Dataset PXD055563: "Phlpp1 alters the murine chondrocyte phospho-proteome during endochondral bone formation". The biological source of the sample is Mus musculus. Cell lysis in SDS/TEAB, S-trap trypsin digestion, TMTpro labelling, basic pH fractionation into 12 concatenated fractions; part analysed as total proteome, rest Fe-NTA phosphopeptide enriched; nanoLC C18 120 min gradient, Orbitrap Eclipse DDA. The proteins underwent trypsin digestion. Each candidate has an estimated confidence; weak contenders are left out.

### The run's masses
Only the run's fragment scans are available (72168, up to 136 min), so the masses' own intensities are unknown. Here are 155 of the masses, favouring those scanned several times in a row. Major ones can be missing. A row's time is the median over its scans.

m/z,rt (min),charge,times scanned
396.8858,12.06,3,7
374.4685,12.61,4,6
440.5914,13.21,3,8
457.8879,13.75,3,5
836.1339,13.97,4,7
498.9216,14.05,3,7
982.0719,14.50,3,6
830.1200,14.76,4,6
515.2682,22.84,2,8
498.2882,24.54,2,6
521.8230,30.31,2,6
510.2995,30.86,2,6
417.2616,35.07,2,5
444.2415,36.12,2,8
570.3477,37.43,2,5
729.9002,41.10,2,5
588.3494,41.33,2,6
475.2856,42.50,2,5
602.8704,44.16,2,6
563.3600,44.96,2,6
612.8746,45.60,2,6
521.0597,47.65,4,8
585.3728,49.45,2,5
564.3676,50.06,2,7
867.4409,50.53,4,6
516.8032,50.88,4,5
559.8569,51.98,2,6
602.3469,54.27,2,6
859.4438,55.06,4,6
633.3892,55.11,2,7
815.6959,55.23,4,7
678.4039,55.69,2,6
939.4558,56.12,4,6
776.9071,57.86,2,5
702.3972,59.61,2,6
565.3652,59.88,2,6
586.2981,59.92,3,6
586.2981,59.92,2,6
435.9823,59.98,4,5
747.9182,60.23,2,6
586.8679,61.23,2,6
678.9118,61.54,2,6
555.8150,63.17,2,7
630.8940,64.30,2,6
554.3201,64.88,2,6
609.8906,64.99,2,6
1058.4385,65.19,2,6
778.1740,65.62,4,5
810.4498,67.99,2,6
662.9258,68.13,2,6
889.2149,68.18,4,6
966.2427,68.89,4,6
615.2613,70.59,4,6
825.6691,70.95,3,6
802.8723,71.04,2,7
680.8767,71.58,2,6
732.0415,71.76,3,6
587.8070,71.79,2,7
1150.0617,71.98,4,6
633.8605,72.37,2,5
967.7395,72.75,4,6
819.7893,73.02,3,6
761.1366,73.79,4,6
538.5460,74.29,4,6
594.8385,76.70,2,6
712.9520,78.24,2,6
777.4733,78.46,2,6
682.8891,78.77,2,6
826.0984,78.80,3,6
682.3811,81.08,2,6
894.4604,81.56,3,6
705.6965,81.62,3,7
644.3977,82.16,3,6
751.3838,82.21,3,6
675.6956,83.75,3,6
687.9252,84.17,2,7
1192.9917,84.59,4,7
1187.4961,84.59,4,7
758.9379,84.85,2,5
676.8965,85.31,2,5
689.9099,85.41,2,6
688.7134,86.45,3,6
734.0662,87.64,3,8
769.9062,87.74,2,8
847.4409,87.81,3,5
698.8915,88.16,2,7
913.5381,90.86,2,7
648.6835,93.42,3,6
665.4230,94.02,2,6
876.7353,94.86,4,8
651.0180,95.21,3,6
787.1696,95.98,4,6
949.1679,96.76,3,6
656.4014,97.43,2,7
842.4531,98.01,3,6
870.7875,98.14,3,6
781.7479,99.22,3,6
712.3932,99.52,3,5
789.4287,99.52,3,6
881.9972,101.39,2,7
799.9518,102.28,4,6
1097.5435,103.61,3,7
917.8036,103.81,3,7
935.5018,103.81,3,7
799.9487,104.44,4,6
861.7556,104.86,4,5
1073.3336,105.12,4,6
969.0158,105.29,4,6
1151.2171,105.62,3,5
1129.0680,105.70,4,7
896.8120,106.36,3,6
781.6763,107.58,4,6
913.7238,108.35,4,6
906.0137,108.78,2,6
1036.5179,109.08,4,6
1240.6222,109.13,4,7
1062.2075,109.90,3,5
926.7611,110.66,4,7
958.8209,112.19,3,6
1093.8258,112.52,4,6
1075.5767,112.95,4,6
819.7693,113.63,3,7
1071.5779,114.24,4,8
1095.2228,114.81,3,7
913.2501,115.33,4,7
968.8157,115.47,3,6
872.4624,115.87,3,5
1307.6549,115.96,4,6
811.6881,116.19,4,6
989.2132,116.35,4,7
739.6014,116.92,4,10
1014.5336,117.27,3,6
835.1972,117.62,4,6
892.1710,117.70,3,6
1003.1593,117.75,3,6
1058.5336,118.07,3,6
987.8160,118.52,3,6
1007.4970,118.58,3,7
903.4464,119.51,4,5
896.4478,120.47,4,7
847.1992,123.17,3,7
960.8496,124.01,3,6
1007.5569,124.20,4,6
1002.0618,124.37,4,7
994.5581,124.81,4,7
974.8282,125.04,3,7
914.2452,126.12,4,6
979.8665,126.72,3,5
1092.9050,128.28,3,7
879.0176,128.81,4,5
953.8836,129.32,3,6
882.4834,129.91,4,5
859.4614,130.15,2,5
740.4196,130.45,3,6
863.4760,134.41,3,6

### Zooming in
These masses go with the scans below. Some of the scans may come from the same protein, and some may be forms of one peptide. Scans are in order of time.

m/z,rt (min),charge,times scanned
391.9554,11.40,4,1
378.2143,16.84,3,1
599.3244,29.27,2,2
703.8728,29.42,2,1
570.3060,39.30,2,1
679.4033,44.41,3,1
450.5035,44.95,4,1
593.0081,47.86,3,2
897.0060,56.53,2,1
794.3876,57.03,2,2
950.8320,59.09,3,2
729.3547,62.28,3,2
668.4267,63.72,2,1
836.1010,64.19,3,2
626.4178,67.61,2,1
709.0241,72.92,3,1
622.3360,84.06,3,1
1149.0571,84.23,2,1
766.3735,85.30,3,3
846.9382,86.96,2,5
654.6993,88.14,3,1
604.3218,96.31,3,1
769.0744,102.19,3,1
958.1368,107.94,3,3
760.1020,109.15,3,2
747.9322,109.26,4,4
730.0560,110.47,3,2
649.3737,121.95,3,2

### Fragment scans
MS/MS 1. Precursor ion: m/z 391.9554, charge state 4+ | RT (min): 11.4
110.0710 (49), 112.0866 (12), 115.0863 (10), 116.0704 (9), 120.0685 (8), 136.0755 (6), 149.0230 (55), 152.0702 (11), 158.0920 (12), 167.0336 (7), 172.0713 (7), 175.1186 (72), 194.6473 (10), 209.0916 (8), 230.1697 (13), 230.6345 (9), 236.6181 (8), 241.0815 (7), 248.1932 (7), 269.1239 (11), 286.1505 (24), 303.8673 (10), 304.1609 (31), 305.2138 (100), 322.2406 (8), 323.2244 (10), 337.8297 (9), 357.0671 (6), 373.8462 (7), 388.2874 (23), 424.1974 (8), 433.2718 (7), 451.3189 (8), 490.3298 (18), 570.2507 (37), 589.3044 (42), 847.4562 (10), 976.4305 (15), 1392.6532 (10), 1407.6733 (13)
What it could be:
#1 (tmtpro)-QREEEERER, probability 99%
Peaks accounted for: 112.0866: imm(R-NH3), 158.0920: y1-NH3, 175.1186: y1, 230.6345: y3^2, 286.1505: y2-H2O, 304.1609: y2, 305.2138: whole tag, 424.1974: y6^2, 433.2718: b1, 589.3044: y4, 847.4562: b4, 976.4305: y7

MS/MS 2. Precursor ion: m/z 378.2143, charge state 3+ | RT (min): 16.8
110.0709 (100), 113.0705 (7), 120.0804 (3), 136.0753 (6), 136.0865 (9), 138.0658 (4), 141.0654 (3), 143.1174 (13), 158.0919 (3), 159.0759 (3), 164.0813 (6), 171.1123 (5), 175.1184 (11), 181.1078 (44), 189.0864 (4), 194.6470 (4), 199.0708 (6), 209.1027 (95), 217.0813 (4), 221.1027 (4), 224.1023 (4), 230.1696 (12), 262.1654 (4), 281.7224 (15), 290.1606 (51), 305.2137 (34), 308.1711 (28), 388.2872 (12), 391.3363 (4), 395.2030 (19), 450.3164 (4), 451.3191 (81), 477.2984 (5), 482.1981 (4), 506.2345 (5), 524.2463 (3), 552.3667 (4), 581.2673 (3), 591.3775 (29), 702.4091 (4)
What it could be:
#1 HAVSEGTK(tmtpro), probability 99%
Peaks accounted for: 110.0709: imm(H), 141.0654: int GT-H2O, 143.1174: int AV-CO, 159.0759: int GT, 171.1123: int AV, 181.1078: a2, 189.0864: int SE-CO, 199.0708: int SE-H2O, 209.1027: b2, 217.0813: int SE, 290.1606: b3-H2O, 305.2137: whole tag, 308.1711: b3, 395.2030: b4, 451.3191: y1, 506.2345: b5-H2O, 524.2463: b5, 552.3667: y2, 581.2673: b6, 591.3775: y3-H2O

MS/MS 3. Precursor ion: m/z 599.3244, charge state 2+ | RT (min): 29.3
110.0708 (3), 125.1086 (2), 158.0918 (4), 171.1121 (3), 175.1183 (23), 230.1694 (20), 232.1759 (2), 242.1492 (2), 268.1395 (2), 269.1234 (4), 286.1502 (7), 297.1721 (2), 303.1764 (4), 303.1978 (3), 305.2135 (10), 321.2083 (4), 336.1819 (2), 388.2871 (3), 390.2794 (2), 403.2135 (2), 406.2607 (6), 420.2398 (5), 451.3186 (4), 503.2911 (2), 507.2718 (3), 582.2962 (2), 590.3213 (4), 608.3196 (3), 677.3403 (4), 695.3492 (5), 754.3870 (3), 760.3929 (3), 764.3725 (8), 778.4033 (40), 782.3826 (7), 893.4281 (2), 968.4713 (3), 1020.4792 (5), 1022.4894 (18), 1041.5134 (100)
What it could be:
#1 (tmtpro)-DSTSSLQR, probability 99%
Peaks accounted for: 158.0918: y1-NH3, 175.1183: y1, 286.1502: y2-NH3, 303.1764: y2, 305.2135: whole tag, 420.2398: b1, 503.2911: y4, 507.2718: b2, 590.3213: y5, 608.3196: b3, 677.3403: b4-H2O, 695.3492: b4, 754.3870: a5, 760.3929: y7-H2O, 764.3725: b5-H2O, 778.4033: y7, 782.3826: b5

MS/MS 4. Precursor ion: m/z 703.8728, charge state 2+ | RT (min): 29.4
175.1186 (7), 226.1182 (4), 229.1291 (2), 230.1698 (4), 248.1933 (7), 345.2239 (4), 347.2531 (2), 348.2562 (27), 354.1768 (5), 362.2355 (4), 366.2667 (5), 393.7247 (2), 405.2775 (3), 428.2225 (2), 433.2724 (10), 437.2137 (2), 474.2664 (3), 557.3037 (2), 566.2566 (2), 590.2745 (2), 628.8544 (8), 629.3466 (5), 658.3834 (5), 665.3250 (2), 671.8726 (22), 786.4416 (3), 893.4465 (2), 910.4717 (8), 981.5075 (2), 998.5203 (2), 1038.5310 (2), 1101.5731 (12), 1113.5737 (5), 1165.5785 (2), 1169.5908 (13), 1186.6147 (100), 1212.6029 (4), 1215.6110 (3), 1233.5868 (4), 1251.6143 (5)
What it could be:
#1 (tmtpro)-GAPQQM(ox)EVAR, probability 90%
Peaks accounted for: 175.1186: y1, 229.1291: y2-NH3, 345.2239: y3, 362.2355: b1, 405.2775: a2, 433.2724: b2, 474.2664: y4, 557.3037: y5-CH4SO, 658.3834: b4, 671.8726: precursor-CH4SO^2, 786.4416: b5, 910.4717: y8-CH4SO, 981.5075: y9-CH4SO, 998.5203: b7-CH4SO

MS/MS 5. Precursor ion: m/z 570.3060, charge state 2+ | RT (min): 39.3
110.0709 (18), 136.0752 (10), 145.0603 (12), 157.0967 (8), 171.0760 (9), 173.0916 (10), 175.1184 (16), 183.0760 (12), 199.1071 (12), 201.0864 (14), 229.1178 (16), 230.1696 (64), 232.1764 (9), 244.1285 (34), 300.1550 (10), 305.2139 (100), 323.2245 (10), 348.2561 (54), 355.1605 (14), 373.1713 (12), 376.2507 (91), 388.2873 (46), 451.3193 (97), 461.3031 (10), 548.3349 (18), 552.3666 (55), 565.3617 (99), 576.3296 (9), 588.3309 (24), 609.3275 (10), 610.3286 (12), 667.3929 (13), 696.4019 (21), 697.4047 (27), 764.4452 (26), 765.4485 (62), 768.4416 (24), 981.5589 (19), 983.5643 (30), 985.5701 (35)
What it could be:
#1 SGVEAMNK(tmtpro), probability 99%
Peaks accounted for: 145.0603: b2, 244.1285: b3, 300.1550: int VEA, 305.2139: whole tag, 355.1605: b4-H2O, 373.1713: b4, 451.3193: y1, 548.3349: y2-NH3, 565.3617: y2, 696.4019: y3

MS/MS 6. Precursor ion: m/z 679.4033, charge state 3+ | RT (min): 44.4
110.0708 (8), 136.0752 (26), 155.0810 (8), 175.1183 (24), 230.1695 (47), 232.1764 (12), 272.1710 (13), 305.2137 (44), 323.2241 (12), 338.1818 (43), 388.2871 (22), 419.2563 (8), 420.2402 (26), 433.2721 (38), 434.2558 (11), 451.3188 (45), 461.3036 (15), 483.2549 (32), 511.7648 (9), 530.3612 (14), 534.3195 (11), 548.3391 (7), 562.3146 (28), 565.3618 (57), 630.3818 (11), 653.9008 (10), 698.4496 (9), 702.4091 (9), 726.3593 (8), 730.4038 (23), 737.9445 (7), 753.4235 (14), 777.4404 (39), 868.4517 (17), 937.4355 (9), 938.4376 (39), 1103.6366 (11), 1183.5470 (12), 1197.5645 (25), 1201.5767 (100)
What it could be:
#1 (tmtpro)-QEPAPK(tmtpro)PN(deam)NK(tmtpro), probability 98%
Peaks accounted for: 305.2137: whole tag, 433.2721: b1, 451.3188: y1, 534.3195: a2, 548.3391: y2-NH3, 562.3146: b2, 565.3618: y2, 630.3818: b6^2, 653.9008: y6^2, 698.4496: int PAPK(tmtpro), 702.4091: a4, 730.4038: b4, 737.9445: y8^2, 777.4404: y4

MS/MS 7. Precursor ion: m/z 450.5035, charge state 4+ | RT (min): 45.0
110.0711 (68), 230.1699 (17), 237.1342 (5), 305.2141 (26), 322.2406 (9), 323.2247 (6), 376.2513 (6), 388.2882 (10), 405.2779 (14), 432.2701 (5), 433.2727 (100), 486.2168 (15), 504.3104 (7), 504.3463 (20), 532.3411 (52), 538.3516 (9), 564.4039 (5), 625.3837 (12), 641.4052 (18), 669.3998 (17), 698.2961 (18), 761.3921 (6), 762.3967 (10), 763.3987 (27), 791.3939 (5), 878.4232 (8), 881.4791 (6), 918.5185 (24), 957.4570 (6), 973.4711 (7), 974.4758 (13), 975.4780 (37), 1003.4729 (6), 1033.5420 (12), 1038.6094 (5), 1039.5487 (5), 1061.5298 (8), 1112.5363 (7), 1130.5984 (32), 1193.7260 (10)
What it could be: none found

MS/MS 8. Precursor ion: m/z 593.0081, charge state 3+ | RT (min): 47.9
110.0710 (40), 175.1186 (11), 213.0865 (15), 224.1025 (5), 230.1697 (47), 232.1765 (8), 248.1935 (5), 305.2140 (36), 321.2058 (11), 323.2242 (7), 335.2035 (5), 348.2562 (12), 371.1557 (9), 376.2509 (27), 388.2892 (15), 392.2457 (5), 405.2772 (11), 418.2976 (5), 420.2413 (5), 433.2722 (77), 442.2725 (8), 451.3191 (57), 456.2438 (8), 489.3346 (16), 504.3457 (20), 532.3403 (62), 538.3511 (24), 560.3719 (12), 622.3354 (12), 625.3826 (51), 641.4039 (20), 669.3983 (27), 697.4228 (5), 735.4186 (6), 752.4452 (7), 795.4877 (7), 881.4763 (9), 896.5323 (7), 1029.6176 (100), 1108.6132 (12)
What it could be:
#1 (tmtpro)-QVHPDTGISSK(tmtpro), probability 99%
Peaks accounted for: 110.0710: imm(H), 213.0865: int PD, 305.2140: whole tag, 335.2035: b3^2, 371.1557: int PDTG, 405.2772: a1, 433.2722: b1, 451.3191: y1, 504.3457: a2, 532.3403: b2, 538.3511: y2, 625.3826: y3, 641.4039: a3, 669.3983: b3, 795.4877: y5, 881.4763: b5, 896.5323: y6, 1108.6132: y8

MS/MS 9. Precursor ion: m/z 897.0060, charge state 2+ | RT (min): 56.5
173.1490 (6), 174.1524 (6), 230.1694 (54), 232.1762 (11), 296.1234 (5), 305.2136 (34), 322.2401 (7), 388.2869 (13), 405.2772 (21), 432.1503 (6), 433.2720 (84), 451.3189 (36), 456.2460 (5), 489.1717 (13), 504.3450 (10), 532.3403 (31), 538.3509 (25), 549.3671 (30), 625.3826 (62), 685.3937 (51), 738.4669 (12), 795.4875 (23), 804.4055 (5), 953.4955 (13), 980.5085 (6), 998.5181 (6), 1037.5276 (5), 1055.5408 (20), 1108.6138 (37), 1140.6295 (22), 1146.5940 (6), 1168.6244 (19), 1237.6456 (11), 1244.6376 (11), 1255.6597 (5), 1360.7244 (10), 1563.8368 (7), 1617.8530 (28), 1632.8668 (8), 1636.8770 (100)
Relative to scan 8, this peptide measures about 15.99 Da heavier. Recurring here: that scan's b1, b2, y1, y2, y3, y5 and y8. Shifted by that mass: that scan's b3 to 685.3937.
What it could be:
#1 (tmtpro)-QVH(ox)PDTGISSK(tmtpro), probability 90%
Peaks accounted for: 305.2136: whole tag, 405.2772: a1, 433.2720: b1, 451.3189: y1, 504.3450: a2, 532.3403: b2, 538.3509: y2, 625.3826: y3, 685.3937: b3, 738.4669: y4, 795.4875: y5, 980.5085: b6-H2O, 998.5181: b6, 1037.5276: b7-H2O, 1055.5408: b7, 1108.6138: y8, 1140.6295: a8, 1168.6244: b8, 1237.6456: b9-H2O, 1244.6376: y9-NH3, 1255.6597: b9, 1360.7244: y10

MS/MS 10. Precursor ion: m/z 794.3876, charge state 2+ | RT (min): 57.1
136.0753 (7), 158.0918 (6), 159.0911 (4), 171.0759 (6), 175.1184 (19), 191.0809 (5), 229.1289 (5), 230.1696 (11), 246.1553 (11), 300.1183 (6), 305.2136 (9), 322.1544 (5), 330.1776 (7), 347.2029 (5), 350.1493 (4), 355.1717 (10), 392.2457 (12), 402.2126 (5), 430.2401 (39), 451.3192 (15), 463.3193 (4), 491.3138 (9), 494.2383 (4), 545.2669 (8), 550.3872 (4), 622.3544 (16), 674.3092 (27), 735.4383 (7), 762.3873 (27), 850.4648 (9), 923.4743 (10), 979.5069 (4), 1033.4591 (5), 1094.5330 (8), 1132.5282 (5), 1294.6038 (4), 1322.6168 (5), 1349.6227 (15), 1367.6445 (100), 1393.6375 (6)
What it could be:
#1 (tmtpro)-SVMIDEDM(ox)TAR, probability 99%
Peaks accounted for: 158.0918: y1-NH3, 175.1184: y1, 229.1289: y2-NH3, 246.1553: y2, 305.2136: whole tag, 330.1776: y3-NH3, 347.2029: y3, 392.2457: b1, 430.2401: y4-CH4SO, 463.3193: a2, 491.3138: b2, 494.2383: y4, 545.2669: y5-CH4SO, 622.3544: b3, 674.3092: y6-CH4SO, 735.4383: b4, 762.3873: precursor-CH4SO^2, 850.4648: b5, 979.5069: b6, 1033.4591: y9-CH4SO, 1094.5330: b7, 1132.5282: y10-CH4SO

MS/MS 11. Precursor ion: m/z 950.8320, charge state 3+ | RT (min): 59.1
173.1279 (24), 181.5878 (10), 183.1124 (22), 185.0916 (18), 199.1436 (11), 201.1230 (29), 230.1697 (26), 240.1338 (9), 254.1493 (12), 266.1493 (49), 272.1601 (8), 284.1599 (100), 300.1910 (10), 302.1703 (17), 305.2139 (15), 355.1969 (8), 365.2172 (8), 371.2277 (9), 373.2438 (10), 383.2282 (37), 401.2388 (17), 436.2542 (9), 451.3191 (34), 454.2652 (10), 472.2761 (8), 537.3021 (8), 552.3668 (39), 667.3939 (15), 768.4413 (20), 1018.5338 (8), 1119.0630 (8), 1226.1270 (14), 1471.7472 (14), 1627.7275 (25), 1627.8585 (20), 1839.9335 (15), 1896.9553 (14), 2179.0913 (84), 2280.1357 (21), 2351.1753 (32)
What it could be:
#1 VTTVVATPGQGPDRPQEVSYTDTK(tmtpro), probability 99%
Peaks accounted for: 173.1279: a2, 183.1124: b2-H2O, 199.1436: int VV, 201.1230: b2, 254.1493: int VAT-H2O, 272.1601: int VAT, 284.1599: b3-H2O, 300.1910: int TVV, 302.1703: b3, 305.2139: whole tag, 371.2277: int TVVA, 373.2438: a4, 383.2282: b4-H2O, 401.2388: b4, 451.3191: y1, 552.3668: y2, 667.3939: y3, 768.4413: y4, 1018.5338: y6, 1471.7472: y10, 1627.8585: y11, 1839.9335: y13, 1896.9553: y14, 2179.0913: y17, 2280.1357: y18, 2351.1753: y19

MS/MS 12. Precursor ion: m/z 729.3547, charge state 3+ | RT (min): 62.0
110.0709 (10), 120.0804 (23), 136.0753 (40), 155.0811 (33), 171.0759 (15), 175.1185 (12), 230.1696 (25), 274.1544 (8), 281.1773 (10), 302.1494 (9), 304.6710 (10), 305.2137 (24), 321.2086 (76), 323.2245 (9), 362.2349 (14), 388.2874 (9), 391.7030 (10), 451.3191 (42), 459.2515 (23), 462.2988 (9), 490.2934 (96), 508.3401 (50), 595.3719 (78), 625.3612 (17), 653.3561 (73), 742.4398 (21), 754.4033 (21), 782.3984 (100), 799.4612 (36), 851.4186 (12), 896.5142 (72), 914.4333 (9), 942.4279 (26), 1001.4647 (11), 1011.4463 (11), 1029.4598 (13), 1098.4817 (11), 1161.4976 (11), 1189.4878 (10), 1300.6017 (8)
What it could be:
#1 (tmtpro)-GQYEC(cam)SC(cam)TPGFSGK(tmtpro), probability 99%
Peaks accounted for: 120.0804: imm(F), 136.0753: imm(Y), 155.0811: int PG, 302.1494: int PGF, 305.2137: whole tag, 362.2349: b1, 451.3191: y1, 462.2988: a2, 490.2934: b2, 508.3401: y2, 595.3719: y3, 625.3612: a3, 653.3561: b3, 742.4398: y4, 754.4033: a4, 782.3984: b4, 799.4612: y5, 896.5142: y6, 914.4333: a5, 942.4279: b5, 1001.4647: a6, 1011.4463: b6-H2O, 1029.4598: b6, 1161.4976: a7, 1189.4878: b7

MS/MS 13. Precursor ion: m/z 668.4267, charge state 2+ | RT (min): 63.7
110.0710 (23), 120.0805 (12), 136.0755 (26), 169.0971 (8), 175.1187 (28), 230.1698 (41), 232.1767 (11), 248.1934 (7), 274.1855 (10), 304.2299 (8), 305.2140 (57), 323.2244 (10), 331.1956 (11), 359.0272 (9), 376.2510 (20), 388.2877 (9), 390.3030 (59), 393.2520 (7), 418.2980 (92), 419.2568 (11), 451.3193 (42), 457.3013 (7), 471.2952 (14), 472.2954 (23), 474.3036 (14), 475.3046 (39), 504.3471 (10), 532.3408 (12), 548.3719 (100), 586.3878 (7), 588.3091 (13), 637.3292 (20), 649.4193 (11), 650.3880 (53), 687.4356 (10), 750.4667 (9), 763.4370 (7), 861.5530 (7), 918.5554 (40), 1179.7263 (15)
What it could be:
#1 (tmtpro)-LPATTPK(tmtpro), probability 98%
Peaks accounted for: 169.0971: int PA, 305.2140: whole tag, 390.3030: a1, 418.2980: b1, 451.3193: y1, 548.3719: y2, 586.3878: b3, 649.4193: y3, 687.4356: b4, 750.4667: y4, 918.5554: y6

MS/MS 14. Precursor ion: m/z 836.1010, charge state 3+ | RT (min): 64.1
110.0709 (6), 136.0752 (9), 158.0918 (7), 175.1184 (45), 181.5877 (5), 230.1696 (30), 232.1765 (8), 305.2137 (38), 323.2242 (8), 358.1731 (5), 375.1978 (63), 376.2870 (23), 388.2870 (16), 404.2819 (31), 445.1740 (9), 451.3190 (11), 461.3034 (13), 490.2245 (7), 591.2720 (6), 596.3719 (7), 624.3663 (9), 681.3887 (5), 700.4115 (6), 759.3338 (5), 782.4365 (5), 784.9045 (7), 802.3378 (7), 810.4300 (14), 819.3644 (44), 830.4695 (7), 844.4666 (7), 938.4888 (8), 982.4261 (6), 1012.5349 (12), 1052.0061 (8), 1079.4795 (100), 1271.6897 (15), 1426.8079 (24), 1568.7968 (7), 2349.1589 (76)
What it could be:
#1 (tmtpro)-VGYGEQGK(tmtpro)PYPMTDAER, probability 99%
Peaks accounted for: 136.0752: imm(Y), 158.0918: y1-NH3, 175.1184: y1, 305.2137: whole tag, 358.1731: y3-NH3, 375.1978: y3, 376.2870: a1, 404.2819: b1, 445.1740: int PMTD, 461.3034: b2, 490.2245: y4, 591.2720: y5, 596.3719: a3, 624.3663: b3, 681.3887: b4, 782.4365: a5, 784.9045: y11^2, 802.3378: y7-NH3, 810.4300: b5, 819.3644: y7, 844.4666: b10^2, 938.4888: b6, 982.4261: y8, 1052.0061: y16^2, 1079.4795: y9, 1568.7968: y11

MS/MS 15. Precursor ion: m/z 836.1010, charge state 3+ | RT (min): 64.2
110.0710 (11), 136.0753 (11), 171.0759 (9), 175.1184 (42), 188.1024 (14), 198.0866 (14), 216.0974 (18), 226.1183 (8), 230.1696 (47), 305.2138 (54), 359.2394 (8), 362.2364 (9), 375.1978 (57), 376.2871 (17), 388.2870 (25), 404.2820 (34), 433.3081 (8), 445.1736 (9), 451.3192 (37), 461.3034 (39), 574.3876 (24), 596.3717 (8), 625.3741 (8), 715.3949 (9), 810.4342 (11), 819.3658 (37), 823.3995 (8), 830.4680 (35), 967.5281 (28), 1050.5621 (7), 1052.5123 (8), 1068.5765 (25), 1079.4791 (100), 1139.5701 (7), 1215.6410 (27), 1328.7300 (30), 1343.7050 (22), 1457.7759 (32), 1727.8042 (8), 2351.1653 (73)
Same precursor as scan 14 and at about the same time. Recurring here: that scan's b1, b2, b5, y1, y3, y7 and y9.
What it could be:
#1 (tmtpro)-VGYGEQGK(tmtpro)PYPMTDAER, probability 90%
Peaks accounted for: 136.0753: imm(Y), 175.1184: y1, 188.1024: y3^2, 305.2138: whole tag, 375.1978: y3, 376.2871: a1, 404.2820: b1, 433.3081: a2, 445.1736: int PMTD, 461.3034: b2, 596.3717: a3, 810.4342: b5, 819.3658: y7, 1079.4791: y9

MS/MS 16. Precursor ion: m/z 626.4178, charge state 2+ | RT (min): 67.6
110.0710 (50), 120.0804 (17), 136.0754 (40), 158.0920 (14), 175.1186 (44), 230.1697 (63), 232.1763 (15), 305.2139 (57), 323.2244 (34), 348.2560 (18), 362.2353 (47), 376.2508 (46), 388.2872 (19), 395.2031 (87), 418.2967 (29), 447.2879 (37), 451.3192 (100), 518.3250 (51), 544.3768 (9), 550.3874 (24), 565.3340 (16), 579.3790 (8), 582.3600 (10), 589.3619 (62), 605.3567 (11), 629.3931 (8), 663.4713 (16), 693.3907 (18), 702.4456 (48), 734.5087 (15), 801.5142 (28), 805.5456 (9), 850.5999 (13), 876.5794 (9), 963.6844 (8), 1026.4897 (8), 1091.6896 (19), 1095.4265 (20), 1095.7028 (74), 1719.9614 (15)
What it could be:
#1 (tmtpro)-AAAALVK(tmtpro), probability 99%
Peaks accounted for: 305.2139: whole tag, 348.2560: a1, 376.2508: b1, 447.2879: b2, 451.3192: y1, 518.3250: b3, 550.3874: y2, 589.3619: b4, 663.4713: y3, 702.4456: b5, 734.5087: y4, 801.5142: b6, 805.5456: y5, 876.5794: y6

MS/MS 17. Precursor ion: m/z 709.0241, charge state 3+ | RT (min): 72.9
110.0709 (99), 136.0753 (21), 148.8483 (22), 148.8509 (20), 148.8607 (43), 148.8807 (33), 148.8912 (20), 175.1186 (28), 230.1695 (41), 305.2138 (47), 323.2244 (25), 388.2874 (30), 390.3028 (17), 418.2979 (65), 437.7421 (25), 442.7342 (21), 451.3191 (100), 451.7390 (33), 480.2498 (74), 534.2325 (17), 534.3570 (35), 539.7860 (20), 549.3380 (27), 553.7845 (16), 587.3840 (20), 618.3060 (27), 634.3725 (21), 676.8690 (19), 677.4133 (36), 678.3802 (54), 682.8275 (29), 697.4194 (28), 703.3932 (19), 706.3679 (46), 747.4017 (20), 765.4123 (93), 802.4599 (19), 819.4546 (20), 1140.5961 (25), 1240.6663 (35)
What it could be:
#1 (tmtpro)-LMESHGFEEYM(ox)K(tmtpro), probability 99%
Peaks accounted for: 110.0709: imm(H), 136.0753: imm(Y), 305.2138: whole tag, 390.3028: a1, 418.2979: b1, 442.7342: b5-H2O^2, 451.3191: y1, 451.7390: b5^2, 480.2498: b6^2, 534.3570: y2-CH4SO, 549.3380: b2, 553.7845: b7^2, 618.3060: b8^2, 678.3802: b3, 682.8275: b9^2, 697.4194: y3-CH4SO, 747.4017: b4-H2O, 765.4123: b4

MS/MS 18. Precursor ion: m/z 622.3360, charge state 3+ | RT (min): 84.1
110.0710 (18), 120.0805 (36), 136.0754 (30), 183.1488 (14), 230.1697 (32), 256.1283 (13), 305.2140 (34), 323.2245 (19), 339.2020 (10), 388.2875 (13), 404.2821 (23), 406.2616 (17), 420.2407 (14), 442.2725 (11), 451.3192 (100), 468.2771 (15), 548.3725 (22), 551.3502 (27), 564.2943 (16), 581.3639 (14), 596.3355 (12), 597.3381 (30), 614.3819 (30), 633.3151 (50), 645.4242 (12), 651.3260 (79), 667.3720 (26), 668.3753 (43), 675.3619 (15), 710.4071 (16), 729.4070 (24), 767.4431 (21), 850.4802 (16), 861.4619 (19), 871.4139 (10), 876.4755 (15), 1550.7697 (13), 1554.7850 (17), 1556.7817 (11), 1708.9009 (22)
What it could be:
#1 (tmtpro)-DSGSPLQFDYK(tmtpro), probability 99%
Peaks accounted for: 120.0805: imm(F), 136.0754: imm(Y), 305.2140: whole tag, 339.2020: int PLQ, 420.2407: b1, 451.3192: y1, 564.2943: b3, 614.3819: y2, 633.3151: b4-H2O, 651.3260: b4, 729.4070: y3, 861.4619: b6, 876.4755: y4

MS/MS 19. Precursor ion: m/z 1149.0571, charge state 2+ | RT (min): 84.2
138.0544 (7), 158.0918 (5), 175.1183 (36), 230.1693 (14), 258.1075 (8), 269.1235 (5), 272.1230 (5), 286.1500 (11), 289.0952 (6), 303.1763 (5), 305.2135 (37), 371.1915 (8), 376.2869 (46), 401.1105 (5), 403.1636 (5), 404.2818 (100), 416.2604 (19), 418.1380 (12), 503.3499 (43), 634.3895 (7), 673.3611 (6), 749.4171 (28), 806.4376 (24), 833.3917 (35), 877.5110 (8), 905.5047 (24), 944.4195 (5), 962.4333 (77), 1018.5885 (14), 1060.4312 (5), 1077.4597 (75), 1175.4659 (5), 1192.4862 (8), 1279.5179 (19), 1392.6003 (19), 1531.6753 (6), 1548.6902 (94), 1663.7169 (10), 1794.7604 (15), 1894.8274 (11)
What it could be:
#1 (tmtpro)-VVMDGVISDDEC(cam)QELQR, probability 99%
Peaks accounted for: 158.0918: y1-NH3, 175.1183: y1, 258.1075: int QE, 272.1230: int DGV, 286.1500: y2-NH3, 289.0952: int C(cam)Q, 303.1763: y2, 305.2135: whole tag, 371.1915: int QEL, 376.2869: a1, 403.1636: int VMDG, 404.2818: b1, 416.2604: y3, 418.1380: int EC(cam)Q, 503.3499: b2, 634.3895: b3, 673.3611: y5, 749.4171: b4, 806.4376: b5, 833.3917: y6, 877.5110: a6, 905.5047: b6, 944.4195: y7-H2O, 962.4333: y7, 1018.5885: b7, 1060.4312: y8-NH3, 1077.4597: y8, 1175.4659: y9-NH3, 1192.4862: y9, 1279.5179: y10, 1392.6003: y11, 1531.6753: y13-NH3, 1548.6902: y13, 1663.7169: y14, 1794.7604: y15

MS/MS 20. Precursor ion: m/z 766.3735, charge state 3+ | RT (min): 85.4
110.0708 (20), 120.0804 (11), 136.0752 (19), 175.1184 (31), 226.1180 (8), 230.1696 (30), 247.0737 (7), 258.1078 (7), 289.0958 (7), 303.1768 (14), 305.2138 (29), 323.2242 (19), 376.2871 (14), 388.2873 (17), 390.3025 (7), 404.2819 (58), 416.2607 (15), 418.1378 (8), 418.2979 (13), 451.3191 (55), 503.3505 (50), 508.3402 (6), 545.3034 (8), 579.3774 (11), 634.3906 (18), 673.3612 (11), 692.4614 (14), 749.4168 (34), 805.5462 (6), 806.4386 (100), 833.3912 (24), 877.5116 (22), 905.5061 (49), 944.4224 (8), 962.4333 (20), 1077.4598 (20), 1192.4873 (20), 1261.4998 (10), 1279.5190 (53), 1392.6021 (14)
The same neutral mass as scan 19, at another charge. Recurring here: scan 19's y3, y5, y6, y7, y8, y9, y10 and y11.
What it could be:
#1 (tmtpro)-VVMDGVISDDEC(cam)QELQR, probability 99%
Peaks accounted for: 175.1184: y1, 247.0737: int MD, 258.1078: int QE, 289.0958: int C(cam)Q, 303.1768: y2, 305.2138: whole tag, 376.2871: a1, 404.2819: b1, 416.2607: y3, 418.1378: int EC(cam)Q, 503.3505: b2, 545.3034: y4, 634.3906: b3, 673.3612: y5, 749.4168: b4, 806.4386: b5, 833.3912: y6, 877.5116: a6, 905.5061: b6, 944.4224: y7-H2O, 962.4333: y7, 1077.4598: y8, 1192.4873: y9, 1261.4998: y10-H2O, 1279.5190: y10, 1392.6021: y11

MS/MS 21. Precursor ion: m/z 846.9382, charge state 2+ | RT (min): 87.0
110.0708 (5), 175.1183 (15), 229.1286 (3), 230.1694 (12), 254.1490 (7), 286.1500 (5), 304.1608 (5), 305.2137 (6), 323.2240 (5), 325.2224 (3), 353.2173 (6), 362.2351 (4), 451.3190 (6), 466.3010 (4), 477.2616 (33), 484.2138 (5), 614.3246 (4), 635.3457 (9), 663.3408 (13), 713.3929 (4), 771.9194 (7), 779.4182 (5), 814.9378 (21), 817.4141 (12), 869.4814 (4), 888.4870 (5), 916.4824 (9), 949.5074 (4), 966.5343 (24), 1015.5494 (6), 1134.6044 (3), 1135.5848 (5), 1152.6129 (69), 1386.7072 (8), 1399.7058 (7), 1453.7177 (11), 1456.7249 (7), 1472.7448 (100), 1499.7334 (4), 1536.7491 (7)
What it could be:
#1 (tmtpro)-GDWPGVVLNM(ox)ER, probability 99%
Peaks accounted for: 175.1183: y1, 254.1490: int PGV, 286.1500: y2-H2O, 304.1608: y2, 305.2137: whole tag, 353.2173: int PGVV, 362.2351: b1, 466.3010: int PGVVL, 477.2616: b2, 614.3246: y5-CH4SO, 635.3457: a3, 663.3408: b3, 713.3929: y6-CH4SO, 814.9378: precursor-CH4SO^2, 817.4141: b5, 869.4814: y8-CH4SO, 888.4870: a6, 916.4824: b6, 966.5343: y9-CH4SO, 1015.5494: b7, 1152.6129: y10-CH4SO

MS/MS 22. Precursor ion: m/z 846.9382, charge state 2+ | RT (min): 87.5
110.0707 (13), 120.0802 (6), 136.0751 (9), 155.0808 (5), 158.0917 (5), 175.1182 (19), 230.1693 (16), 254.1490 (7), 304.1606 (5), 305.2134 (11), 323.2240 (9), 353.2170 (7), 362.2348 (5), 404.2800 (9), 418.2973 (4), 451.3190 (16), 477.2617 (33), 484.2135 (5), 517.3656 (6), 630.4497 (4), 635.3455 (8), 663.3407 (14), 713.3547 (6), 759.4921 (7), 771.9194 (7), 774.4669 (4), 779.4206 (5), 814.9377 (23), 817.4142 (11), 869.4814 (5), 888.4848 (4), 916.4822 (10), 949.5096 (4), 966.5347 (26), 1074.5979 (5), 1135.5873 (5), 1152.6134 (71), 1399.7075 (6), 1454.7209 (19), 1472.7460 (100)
Same precursor as scan 21. Recurring here: that scan's b1, b2, b3, b5, b6, y1 and y2.
What it could be:
#1 (tmtpro)-GDWPGVVLNM(ox)ER, probability 99%
Peaks accounted for: 158.0917: y1-NH3, 175.1182: y1, 254.1490: int PGV, 304.1606: y2, 305.2134: whole tag, 353.2170: int PGVV, 362.2348: b1, 477.2617: b2, 635.3455: a3, 663.3407: b3, 814.9377: precursor-CH4SO^2, 817.4142: b5, 869.4814: y8-CH4SO, 888.4848: a6, 916.4822: b6, 966.5347: y9-CH4SO, 1152.6134: y10-CH4SO

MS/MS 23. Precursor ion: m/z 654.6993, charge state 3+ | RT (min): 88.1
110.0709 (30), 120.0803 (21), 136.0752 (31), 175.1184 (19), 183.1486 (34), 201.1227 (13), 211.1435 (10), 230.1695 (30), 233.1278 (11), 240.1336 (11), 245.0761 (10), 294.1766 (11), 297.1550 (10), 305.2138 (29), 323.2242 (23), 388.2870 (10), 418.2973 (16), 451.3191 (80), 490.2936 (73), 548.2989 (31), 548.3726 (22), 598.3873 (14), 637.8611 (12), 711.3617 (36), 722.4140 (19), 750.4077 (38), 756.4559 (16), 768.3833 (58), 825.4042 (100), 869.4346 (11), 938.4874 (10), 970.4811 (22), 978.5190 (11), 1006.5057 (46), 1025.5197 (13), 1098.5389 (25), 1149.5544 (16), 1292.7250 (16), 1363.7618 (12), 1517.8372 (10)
What it could be:
#1 (tmtpro)-GQPYIDEVGTFK(tmtpro), probability 99%
Peaks accounted for: 120.0803: imm(F), 136.0752: imm(Y), 305.2138: whole tag, 451.3191: y1, 490.2936: b2, 598.3873: y2, 722.4140: a4, 750.4077: b4, 756.4559: y4, 978.5190: b6

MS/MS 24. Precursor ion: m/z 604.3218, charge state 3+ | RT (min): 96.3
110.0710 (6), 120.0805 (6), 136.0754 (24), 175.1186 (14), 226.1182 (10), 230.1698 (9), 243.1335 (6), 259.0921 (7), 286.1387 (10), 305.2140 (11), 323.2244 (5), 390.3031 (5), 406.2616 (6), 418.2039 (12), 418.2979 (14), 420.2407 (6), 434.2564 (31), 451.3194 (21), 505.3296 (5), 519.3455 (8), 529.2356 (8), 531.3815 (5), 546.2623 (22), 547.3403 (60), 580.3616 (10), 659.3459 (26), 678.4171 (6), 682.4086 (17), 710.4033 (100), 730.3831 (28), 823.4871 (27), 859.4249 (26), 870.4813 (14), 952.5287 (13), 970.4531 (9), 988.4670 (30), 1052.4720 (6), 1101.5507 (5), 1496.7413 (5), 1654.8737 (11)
What it could be:
#1 (tmtpro)-ELYIEEALQNER, probability 99%
Peaks accounted for: 136.0754: imm(Y), 175.1186: y1, 243.1335: int IE, 259.0921: int EE, 305.2140: whole tag, 406.2616: a1, 418.2039: y3, 434.2564: b1, 519.3455: a2, 529.2356: y4-NH3, 546.2623: y4, 547.3403: b2, 659.3459: y5, 682.4086: a3, 710.4033: b3, 730.3831: y6, 823.4871: b4, 859.4249: y7, 952.5287: b5, 970.4531: y8-H2O, 988.4670: y8, 1101.5507: y9

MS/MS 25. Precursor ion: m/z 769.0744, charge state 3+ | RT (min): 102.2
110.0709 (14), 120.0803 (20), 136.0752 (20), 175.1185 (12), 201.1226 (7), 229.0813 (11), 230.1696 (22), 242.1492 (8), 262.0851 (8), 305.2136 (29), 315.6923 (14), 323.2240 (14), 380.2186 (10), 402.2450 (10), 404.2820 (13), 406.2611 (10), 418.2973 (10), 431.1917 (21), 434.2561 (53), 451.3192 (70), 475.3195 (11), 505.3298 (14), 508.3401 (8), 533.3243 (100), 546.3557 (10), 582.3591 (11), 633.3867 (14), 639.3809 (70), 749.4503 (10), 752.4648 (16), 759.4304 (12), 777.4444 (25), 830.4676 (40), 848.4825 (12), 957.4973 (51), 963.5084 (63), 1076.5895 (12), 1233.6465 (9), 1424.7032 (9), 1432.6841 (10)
What it could be:
#1 (tmtpro)-EVPFADLSNM(ox)EIGMK(tmtpro), probability 99%
Peaks accounted for: 120.0803: imm(F), 201.1226: int LS, 262.0851: int NM(ox), 305.2136: whole tag, 406.2611: a1, 431.1917: int PFAD, 434.2561: b1, 451.3192: y1, 505.3298: a2, 533.3243: b2, 582.3591: y2, 639.3809: y3, 749.4503: a4, 752.4648: y4, 759.4304: b4-H2O, 777.4444: b4, 830.4676: b5-H2O, 848.4825: b5, 963.5084: b6, 1076.5895: b7, 1424.7032: b10

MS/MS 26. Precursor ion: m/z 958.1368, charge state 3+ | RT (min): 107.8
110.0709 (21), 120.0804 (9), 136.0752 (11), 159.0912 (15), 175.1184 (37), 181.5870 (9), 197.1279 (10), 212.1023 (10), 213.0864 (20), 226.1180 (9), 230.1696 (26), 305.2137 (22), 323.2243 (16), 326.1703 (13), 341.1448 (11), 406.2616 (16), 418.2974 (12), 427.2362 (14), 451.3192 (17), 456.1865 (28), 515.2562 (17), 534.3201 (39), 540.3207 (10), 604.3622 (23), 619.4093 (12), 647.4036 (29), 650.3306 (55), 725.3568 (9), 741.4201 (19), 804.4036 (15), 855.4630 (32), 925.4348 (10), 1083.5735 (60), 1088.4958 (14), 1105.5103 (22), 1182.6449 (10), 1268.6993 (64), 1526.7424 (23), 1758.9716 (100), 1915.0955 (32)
What it could be:
#1 (tmtpro)-ESEPGWDVAAPDLLYAEGTAAYSR, probability 90%
Peaks accounted for: 136.0752: imm(Y), 159.0912: imm(W), 175.1184: y1, 305.2137: whole tag, 326.1703: int PDL, 406.2616: a1, 456.1865: int PGWD, 650.3306: b3, 725.3568: y7, 804.4036: b5, 925.4348: y9, 1088.4958: y10, 1105.5103: b7, 1526.7424: y14

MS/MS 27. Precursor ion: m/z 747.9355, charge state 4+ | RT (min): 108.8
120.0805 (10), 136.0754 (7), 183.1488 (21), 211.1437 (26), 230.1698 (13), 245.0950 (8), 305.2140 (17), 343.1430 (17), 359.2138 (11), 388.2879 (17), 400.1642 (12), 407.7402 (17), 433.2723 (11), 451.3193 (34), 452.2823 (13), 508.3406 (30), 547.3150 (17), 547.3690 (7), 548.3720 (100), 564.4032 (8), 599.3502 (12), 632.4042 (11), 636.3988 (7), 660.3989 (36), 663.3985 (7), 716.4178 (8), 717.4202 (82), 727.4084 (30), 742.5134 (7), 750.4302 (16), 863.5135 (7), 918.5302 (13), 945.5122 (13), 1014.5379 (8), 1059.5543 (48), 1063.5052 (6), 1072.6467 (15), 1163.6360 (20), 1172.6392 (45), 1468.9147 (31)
What it could be:
#1 (tmtpro)-FFQPVLK(tmtpro)PM(ox)LPPDAFQGK(tmtpro), probability 90%
Peaks accounted for: 120.0805: imm(F), 305.2140: whole tag, 451.3193: y1, 452.2823: b1, 508.3406: y2, 599.3502: b2, 636.3988: y3, 727.4084: b3, 742.5134: int PVLK(tmtpro), 1163.6360: y8, 1468.9147: b7

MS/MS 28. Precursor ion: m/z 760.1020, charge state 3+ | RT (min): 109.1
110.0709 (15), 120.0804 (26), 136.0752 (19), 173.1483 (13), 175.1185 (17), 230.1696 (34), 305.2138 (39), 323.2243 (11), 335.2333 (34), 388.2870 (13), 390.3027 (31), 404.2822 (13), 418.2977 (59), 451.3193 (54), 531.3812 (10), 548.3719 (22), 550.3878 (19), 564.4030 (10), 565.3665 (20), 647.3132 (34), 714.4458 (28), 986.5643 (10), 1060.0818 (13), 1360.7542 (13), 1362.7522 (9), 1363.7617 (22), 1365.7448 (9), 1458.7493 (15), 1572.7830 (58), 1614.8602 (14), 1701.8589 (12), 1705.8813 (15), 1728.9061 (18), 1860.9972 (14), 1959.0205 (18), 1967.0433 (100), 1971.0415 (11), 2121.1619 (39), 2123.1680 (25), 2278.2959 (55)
What it could be:
#1 (tmtpro)-IFVGGLSANTVVEDVK(tmtpro) with a sodium ion in place of a proton (+21.982 Da) (unlocalised), probability 40%
#2 something unlisted, probability 60%
Peaks accounted for: 120.0804: imm(F), 305.2138: whole tag, 390.3027: a1, 418.2977: b1, 451.3193: y1, 550.3878: y2, 565.3665: b2, 1614.8602: y13, 1728.9061: b14, 1860.9972: y15, 2278.2959: precursor

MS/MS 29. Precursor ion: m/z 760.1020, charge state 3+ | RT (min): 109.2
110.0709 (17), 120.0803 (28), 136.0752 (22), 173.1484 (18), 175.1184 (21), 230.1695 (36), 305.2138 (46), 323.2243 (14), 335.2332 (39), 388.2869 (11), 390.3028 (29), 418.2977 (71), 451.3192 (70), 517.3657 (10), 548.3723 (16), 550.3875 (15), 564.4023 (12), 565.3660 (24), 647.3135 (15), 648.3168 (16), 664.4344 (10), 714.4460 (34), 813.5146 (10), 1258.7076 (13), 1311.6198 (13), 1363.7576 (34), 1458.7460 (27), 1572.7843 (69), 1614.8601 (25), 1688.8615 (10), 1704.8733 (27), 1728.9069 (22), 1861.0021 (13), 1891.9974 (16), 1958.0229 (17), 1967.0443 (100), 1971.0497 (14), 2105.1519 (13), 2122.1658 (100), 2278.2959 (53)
What it could be:
#1 (tmtpro)-IFVGGLSANTVVEDVK(tmtpro) with a sodium ion in place of a proton (+21.982 Da); the site is not settled, probability 40%
#2 something unlisted, probability 60%
Peaks accounted for: 120.0803: imm(F), 305.2138: whole tag, 390.3028: a1, 418.2977: b1, 451.3192: y1, 550.3875: y2, 565.3660: b2, 664.4344: b3, 1614.8601: y13, 1728.9069: b14, 1861.0021: y15, 2278.2959: precursor

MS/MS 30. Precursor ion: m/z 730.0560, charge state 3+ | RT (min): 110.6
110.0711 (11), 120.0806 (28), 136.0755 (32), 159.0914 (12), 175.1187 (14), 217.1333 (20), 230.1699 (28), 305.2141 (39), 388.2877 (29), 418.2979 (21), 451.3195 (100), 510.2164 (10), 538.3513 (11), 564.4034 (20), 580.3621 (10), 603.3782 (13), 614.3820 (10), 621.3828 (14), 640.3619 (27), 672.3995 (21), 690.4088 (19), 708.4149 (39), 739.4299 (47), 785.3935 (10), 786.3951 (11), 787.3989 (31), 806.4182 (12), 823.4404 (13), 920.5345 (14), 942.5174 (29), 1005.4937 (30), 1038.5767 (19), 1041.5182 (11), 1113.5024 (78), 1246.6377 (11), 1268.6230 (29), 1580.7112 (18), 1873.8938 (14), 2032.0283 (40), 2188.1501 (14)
What it could be: no reliable match

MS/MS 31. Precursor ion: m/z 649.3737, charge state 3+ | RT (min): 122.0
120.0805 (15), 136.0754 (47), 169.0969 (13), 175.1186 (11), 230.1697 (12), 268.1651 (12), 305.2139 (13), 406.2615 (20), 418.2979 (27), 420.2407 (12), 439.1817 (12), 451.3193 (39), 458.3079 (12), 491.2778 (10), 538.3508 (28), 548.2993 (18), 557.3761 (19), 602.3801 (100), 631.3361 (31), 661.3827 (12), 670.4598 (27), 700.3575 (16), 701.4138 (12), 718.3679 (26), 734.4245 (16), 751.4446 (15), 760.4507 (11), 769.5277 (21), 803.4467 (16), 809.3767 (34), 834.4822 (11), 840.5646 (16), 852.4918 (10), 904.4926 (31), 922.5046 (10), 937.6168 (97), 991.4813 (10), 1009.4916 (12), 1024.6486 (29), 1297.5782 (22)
What it could be: none found

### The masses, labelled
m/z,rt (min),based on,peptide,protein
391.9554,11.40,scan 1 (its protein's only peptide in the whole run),(tmtpro)-QREEEERER,Acbd3 (rests on one peptide)
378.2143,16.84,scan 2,HAVSEGTK(tmtpro),H2bc4 (or a close relative)
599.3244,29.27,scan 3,(tmtpro)-DSTSSLQR,Rhbdf1
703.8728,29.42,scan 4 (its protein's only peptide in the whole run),(tmtpro)-GAPQQM(ox)EVAR,Fubp3 (rests on one peptide)
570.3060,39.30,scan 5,SGVEAMNK(tmtpro),Decr1
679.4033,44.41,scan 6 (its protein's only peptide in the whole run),(tmtpro)-QEPAPK(tmtpro)PN(deam)NK(tmtpro),Cpsf7 (rests on one peptide)
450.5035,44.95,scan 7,unknown,-
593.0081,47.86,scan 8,(tmtpro)-QVHPDTGISSK(tmtpro),H2bc4 (or a close relative)
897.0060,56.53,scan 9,(tmtpro)-QVH(ox)PDTGISSK(tmtpro),H2bc4 (or a close relative)
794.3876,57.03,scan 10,(tmtpro)-SVMIDEDM(ox)TAR,Ilk
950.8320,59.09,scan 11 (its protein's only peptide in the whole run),VTTVVATPGQGPDRPQEVSYTDTK(tmtpro),Gsk3b (rests on one peptide)
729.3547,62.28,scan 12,(tmtpro)-GQYEC(cam)SC(cam)TPGFSGK(tmtpro),Dlk1
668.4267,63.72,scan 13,(tmtpro)-LPATTPK(tmtpro),Rrp1b
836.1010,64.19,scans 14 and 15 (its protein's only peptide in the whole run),(tmtpro)-VGYGEQGK(tmtpro)PYPMTDAER,Galnt10 (rests on one peptide)
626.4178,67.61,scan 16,(tmtpro)-AAAALVK(tmtpro),Rhbdf1
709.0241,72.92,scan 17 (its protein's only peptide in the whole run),(tmtpro)-LMESHGFEEYM(ox)K(tmtpro),Fabp5 (rests on one peptide)
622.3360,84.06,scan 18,(tmtpro)-DSGSPLQFDYK(tmtpro),Rrp1b
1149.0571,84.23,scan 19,(tmtpro)-VVMDGVISDDEC(cam)QELQR,P3h1
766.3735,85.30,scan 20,(tmtpro)-VVMDGVISDDEC(cam)QELQR,P3h1
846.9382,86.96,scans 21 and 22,(tmtpro)-GDWPGVVLNM(ox)ER,P3h1
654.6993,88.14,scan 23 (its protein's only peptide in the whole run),(tmtpro)-GQPYIDEVGTFK(tmtpro),Mpz (rests on one peptide)
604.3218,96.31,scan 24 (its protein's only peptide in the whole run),(tmtpro)-ELYIEEALQNER,Echdc1 (rests on one peptide)
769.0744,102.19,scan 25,(tmtpro)-EVPFADLSNM(ox)EIGMK(tmtpro),Ilk
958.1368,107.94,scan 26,(tmtpro)-ESEPGWDVAAPDLLYAEGTAAYSR,P3h1
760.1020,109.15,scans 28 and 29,"(tmtpro)-IFVGGLSANTVVEDVK(tmtpro) plus a sodium ion in place of a proton (+21.982 Da), site not determined (only a guess)","Msi2, if the peptide is right"
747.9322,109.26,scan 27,(tmtpro)-FFQPVLK(tmtpro)PM(ox)LPPDAFQGK(tmtpro),Decr1
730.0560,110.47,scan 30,unknown,-
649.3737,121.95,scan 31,unknown,-

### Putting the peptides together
- Scans 2, 8 and 9: 2 peptides of Histone H2B type 1-C/E/G (H2bc4, Q6ZWY9). These scans cover residues 48-58 and 110-117 of its 126 residues. Each could also come from a close relative.
- Scans 3 and 16: 2 peptides of Inactive rhomboid protein 1 (Rhbdf1, Q6PIX5). These scans cover residues 7-14 and 218-224 of its 856 residues.
- Scans 5 and 27: 2 peptides of 2,4-dienoyl-CoA reductase [(3E)-enoyl-CoA-producing], mitochondrial (Decr1, Q9CQ62). These scans cover residues 43-60 and 215-222 of its 335 residues.
- Scans 10 and 25: 2 peptides of Scaffold protein ILK (Ilk, O55222). These scans cover residues 324-334 and 389-403 of its 452 residues.
- Scans 13 and 18: 2 peptides of Ribosomal RNA processing protein 1 homolog B (Rrp1b, Q91YK2). These scans cover residues 284-294 and 709-715 of its 724 residues.
- Scans 19, 20, 21, 22 and 26: 3 peptides of Prolyl 3-hydroxylase 1 (P3h1, Q3V1T4). These scans cover residues 26-61 and 475-491 of its 739 residues.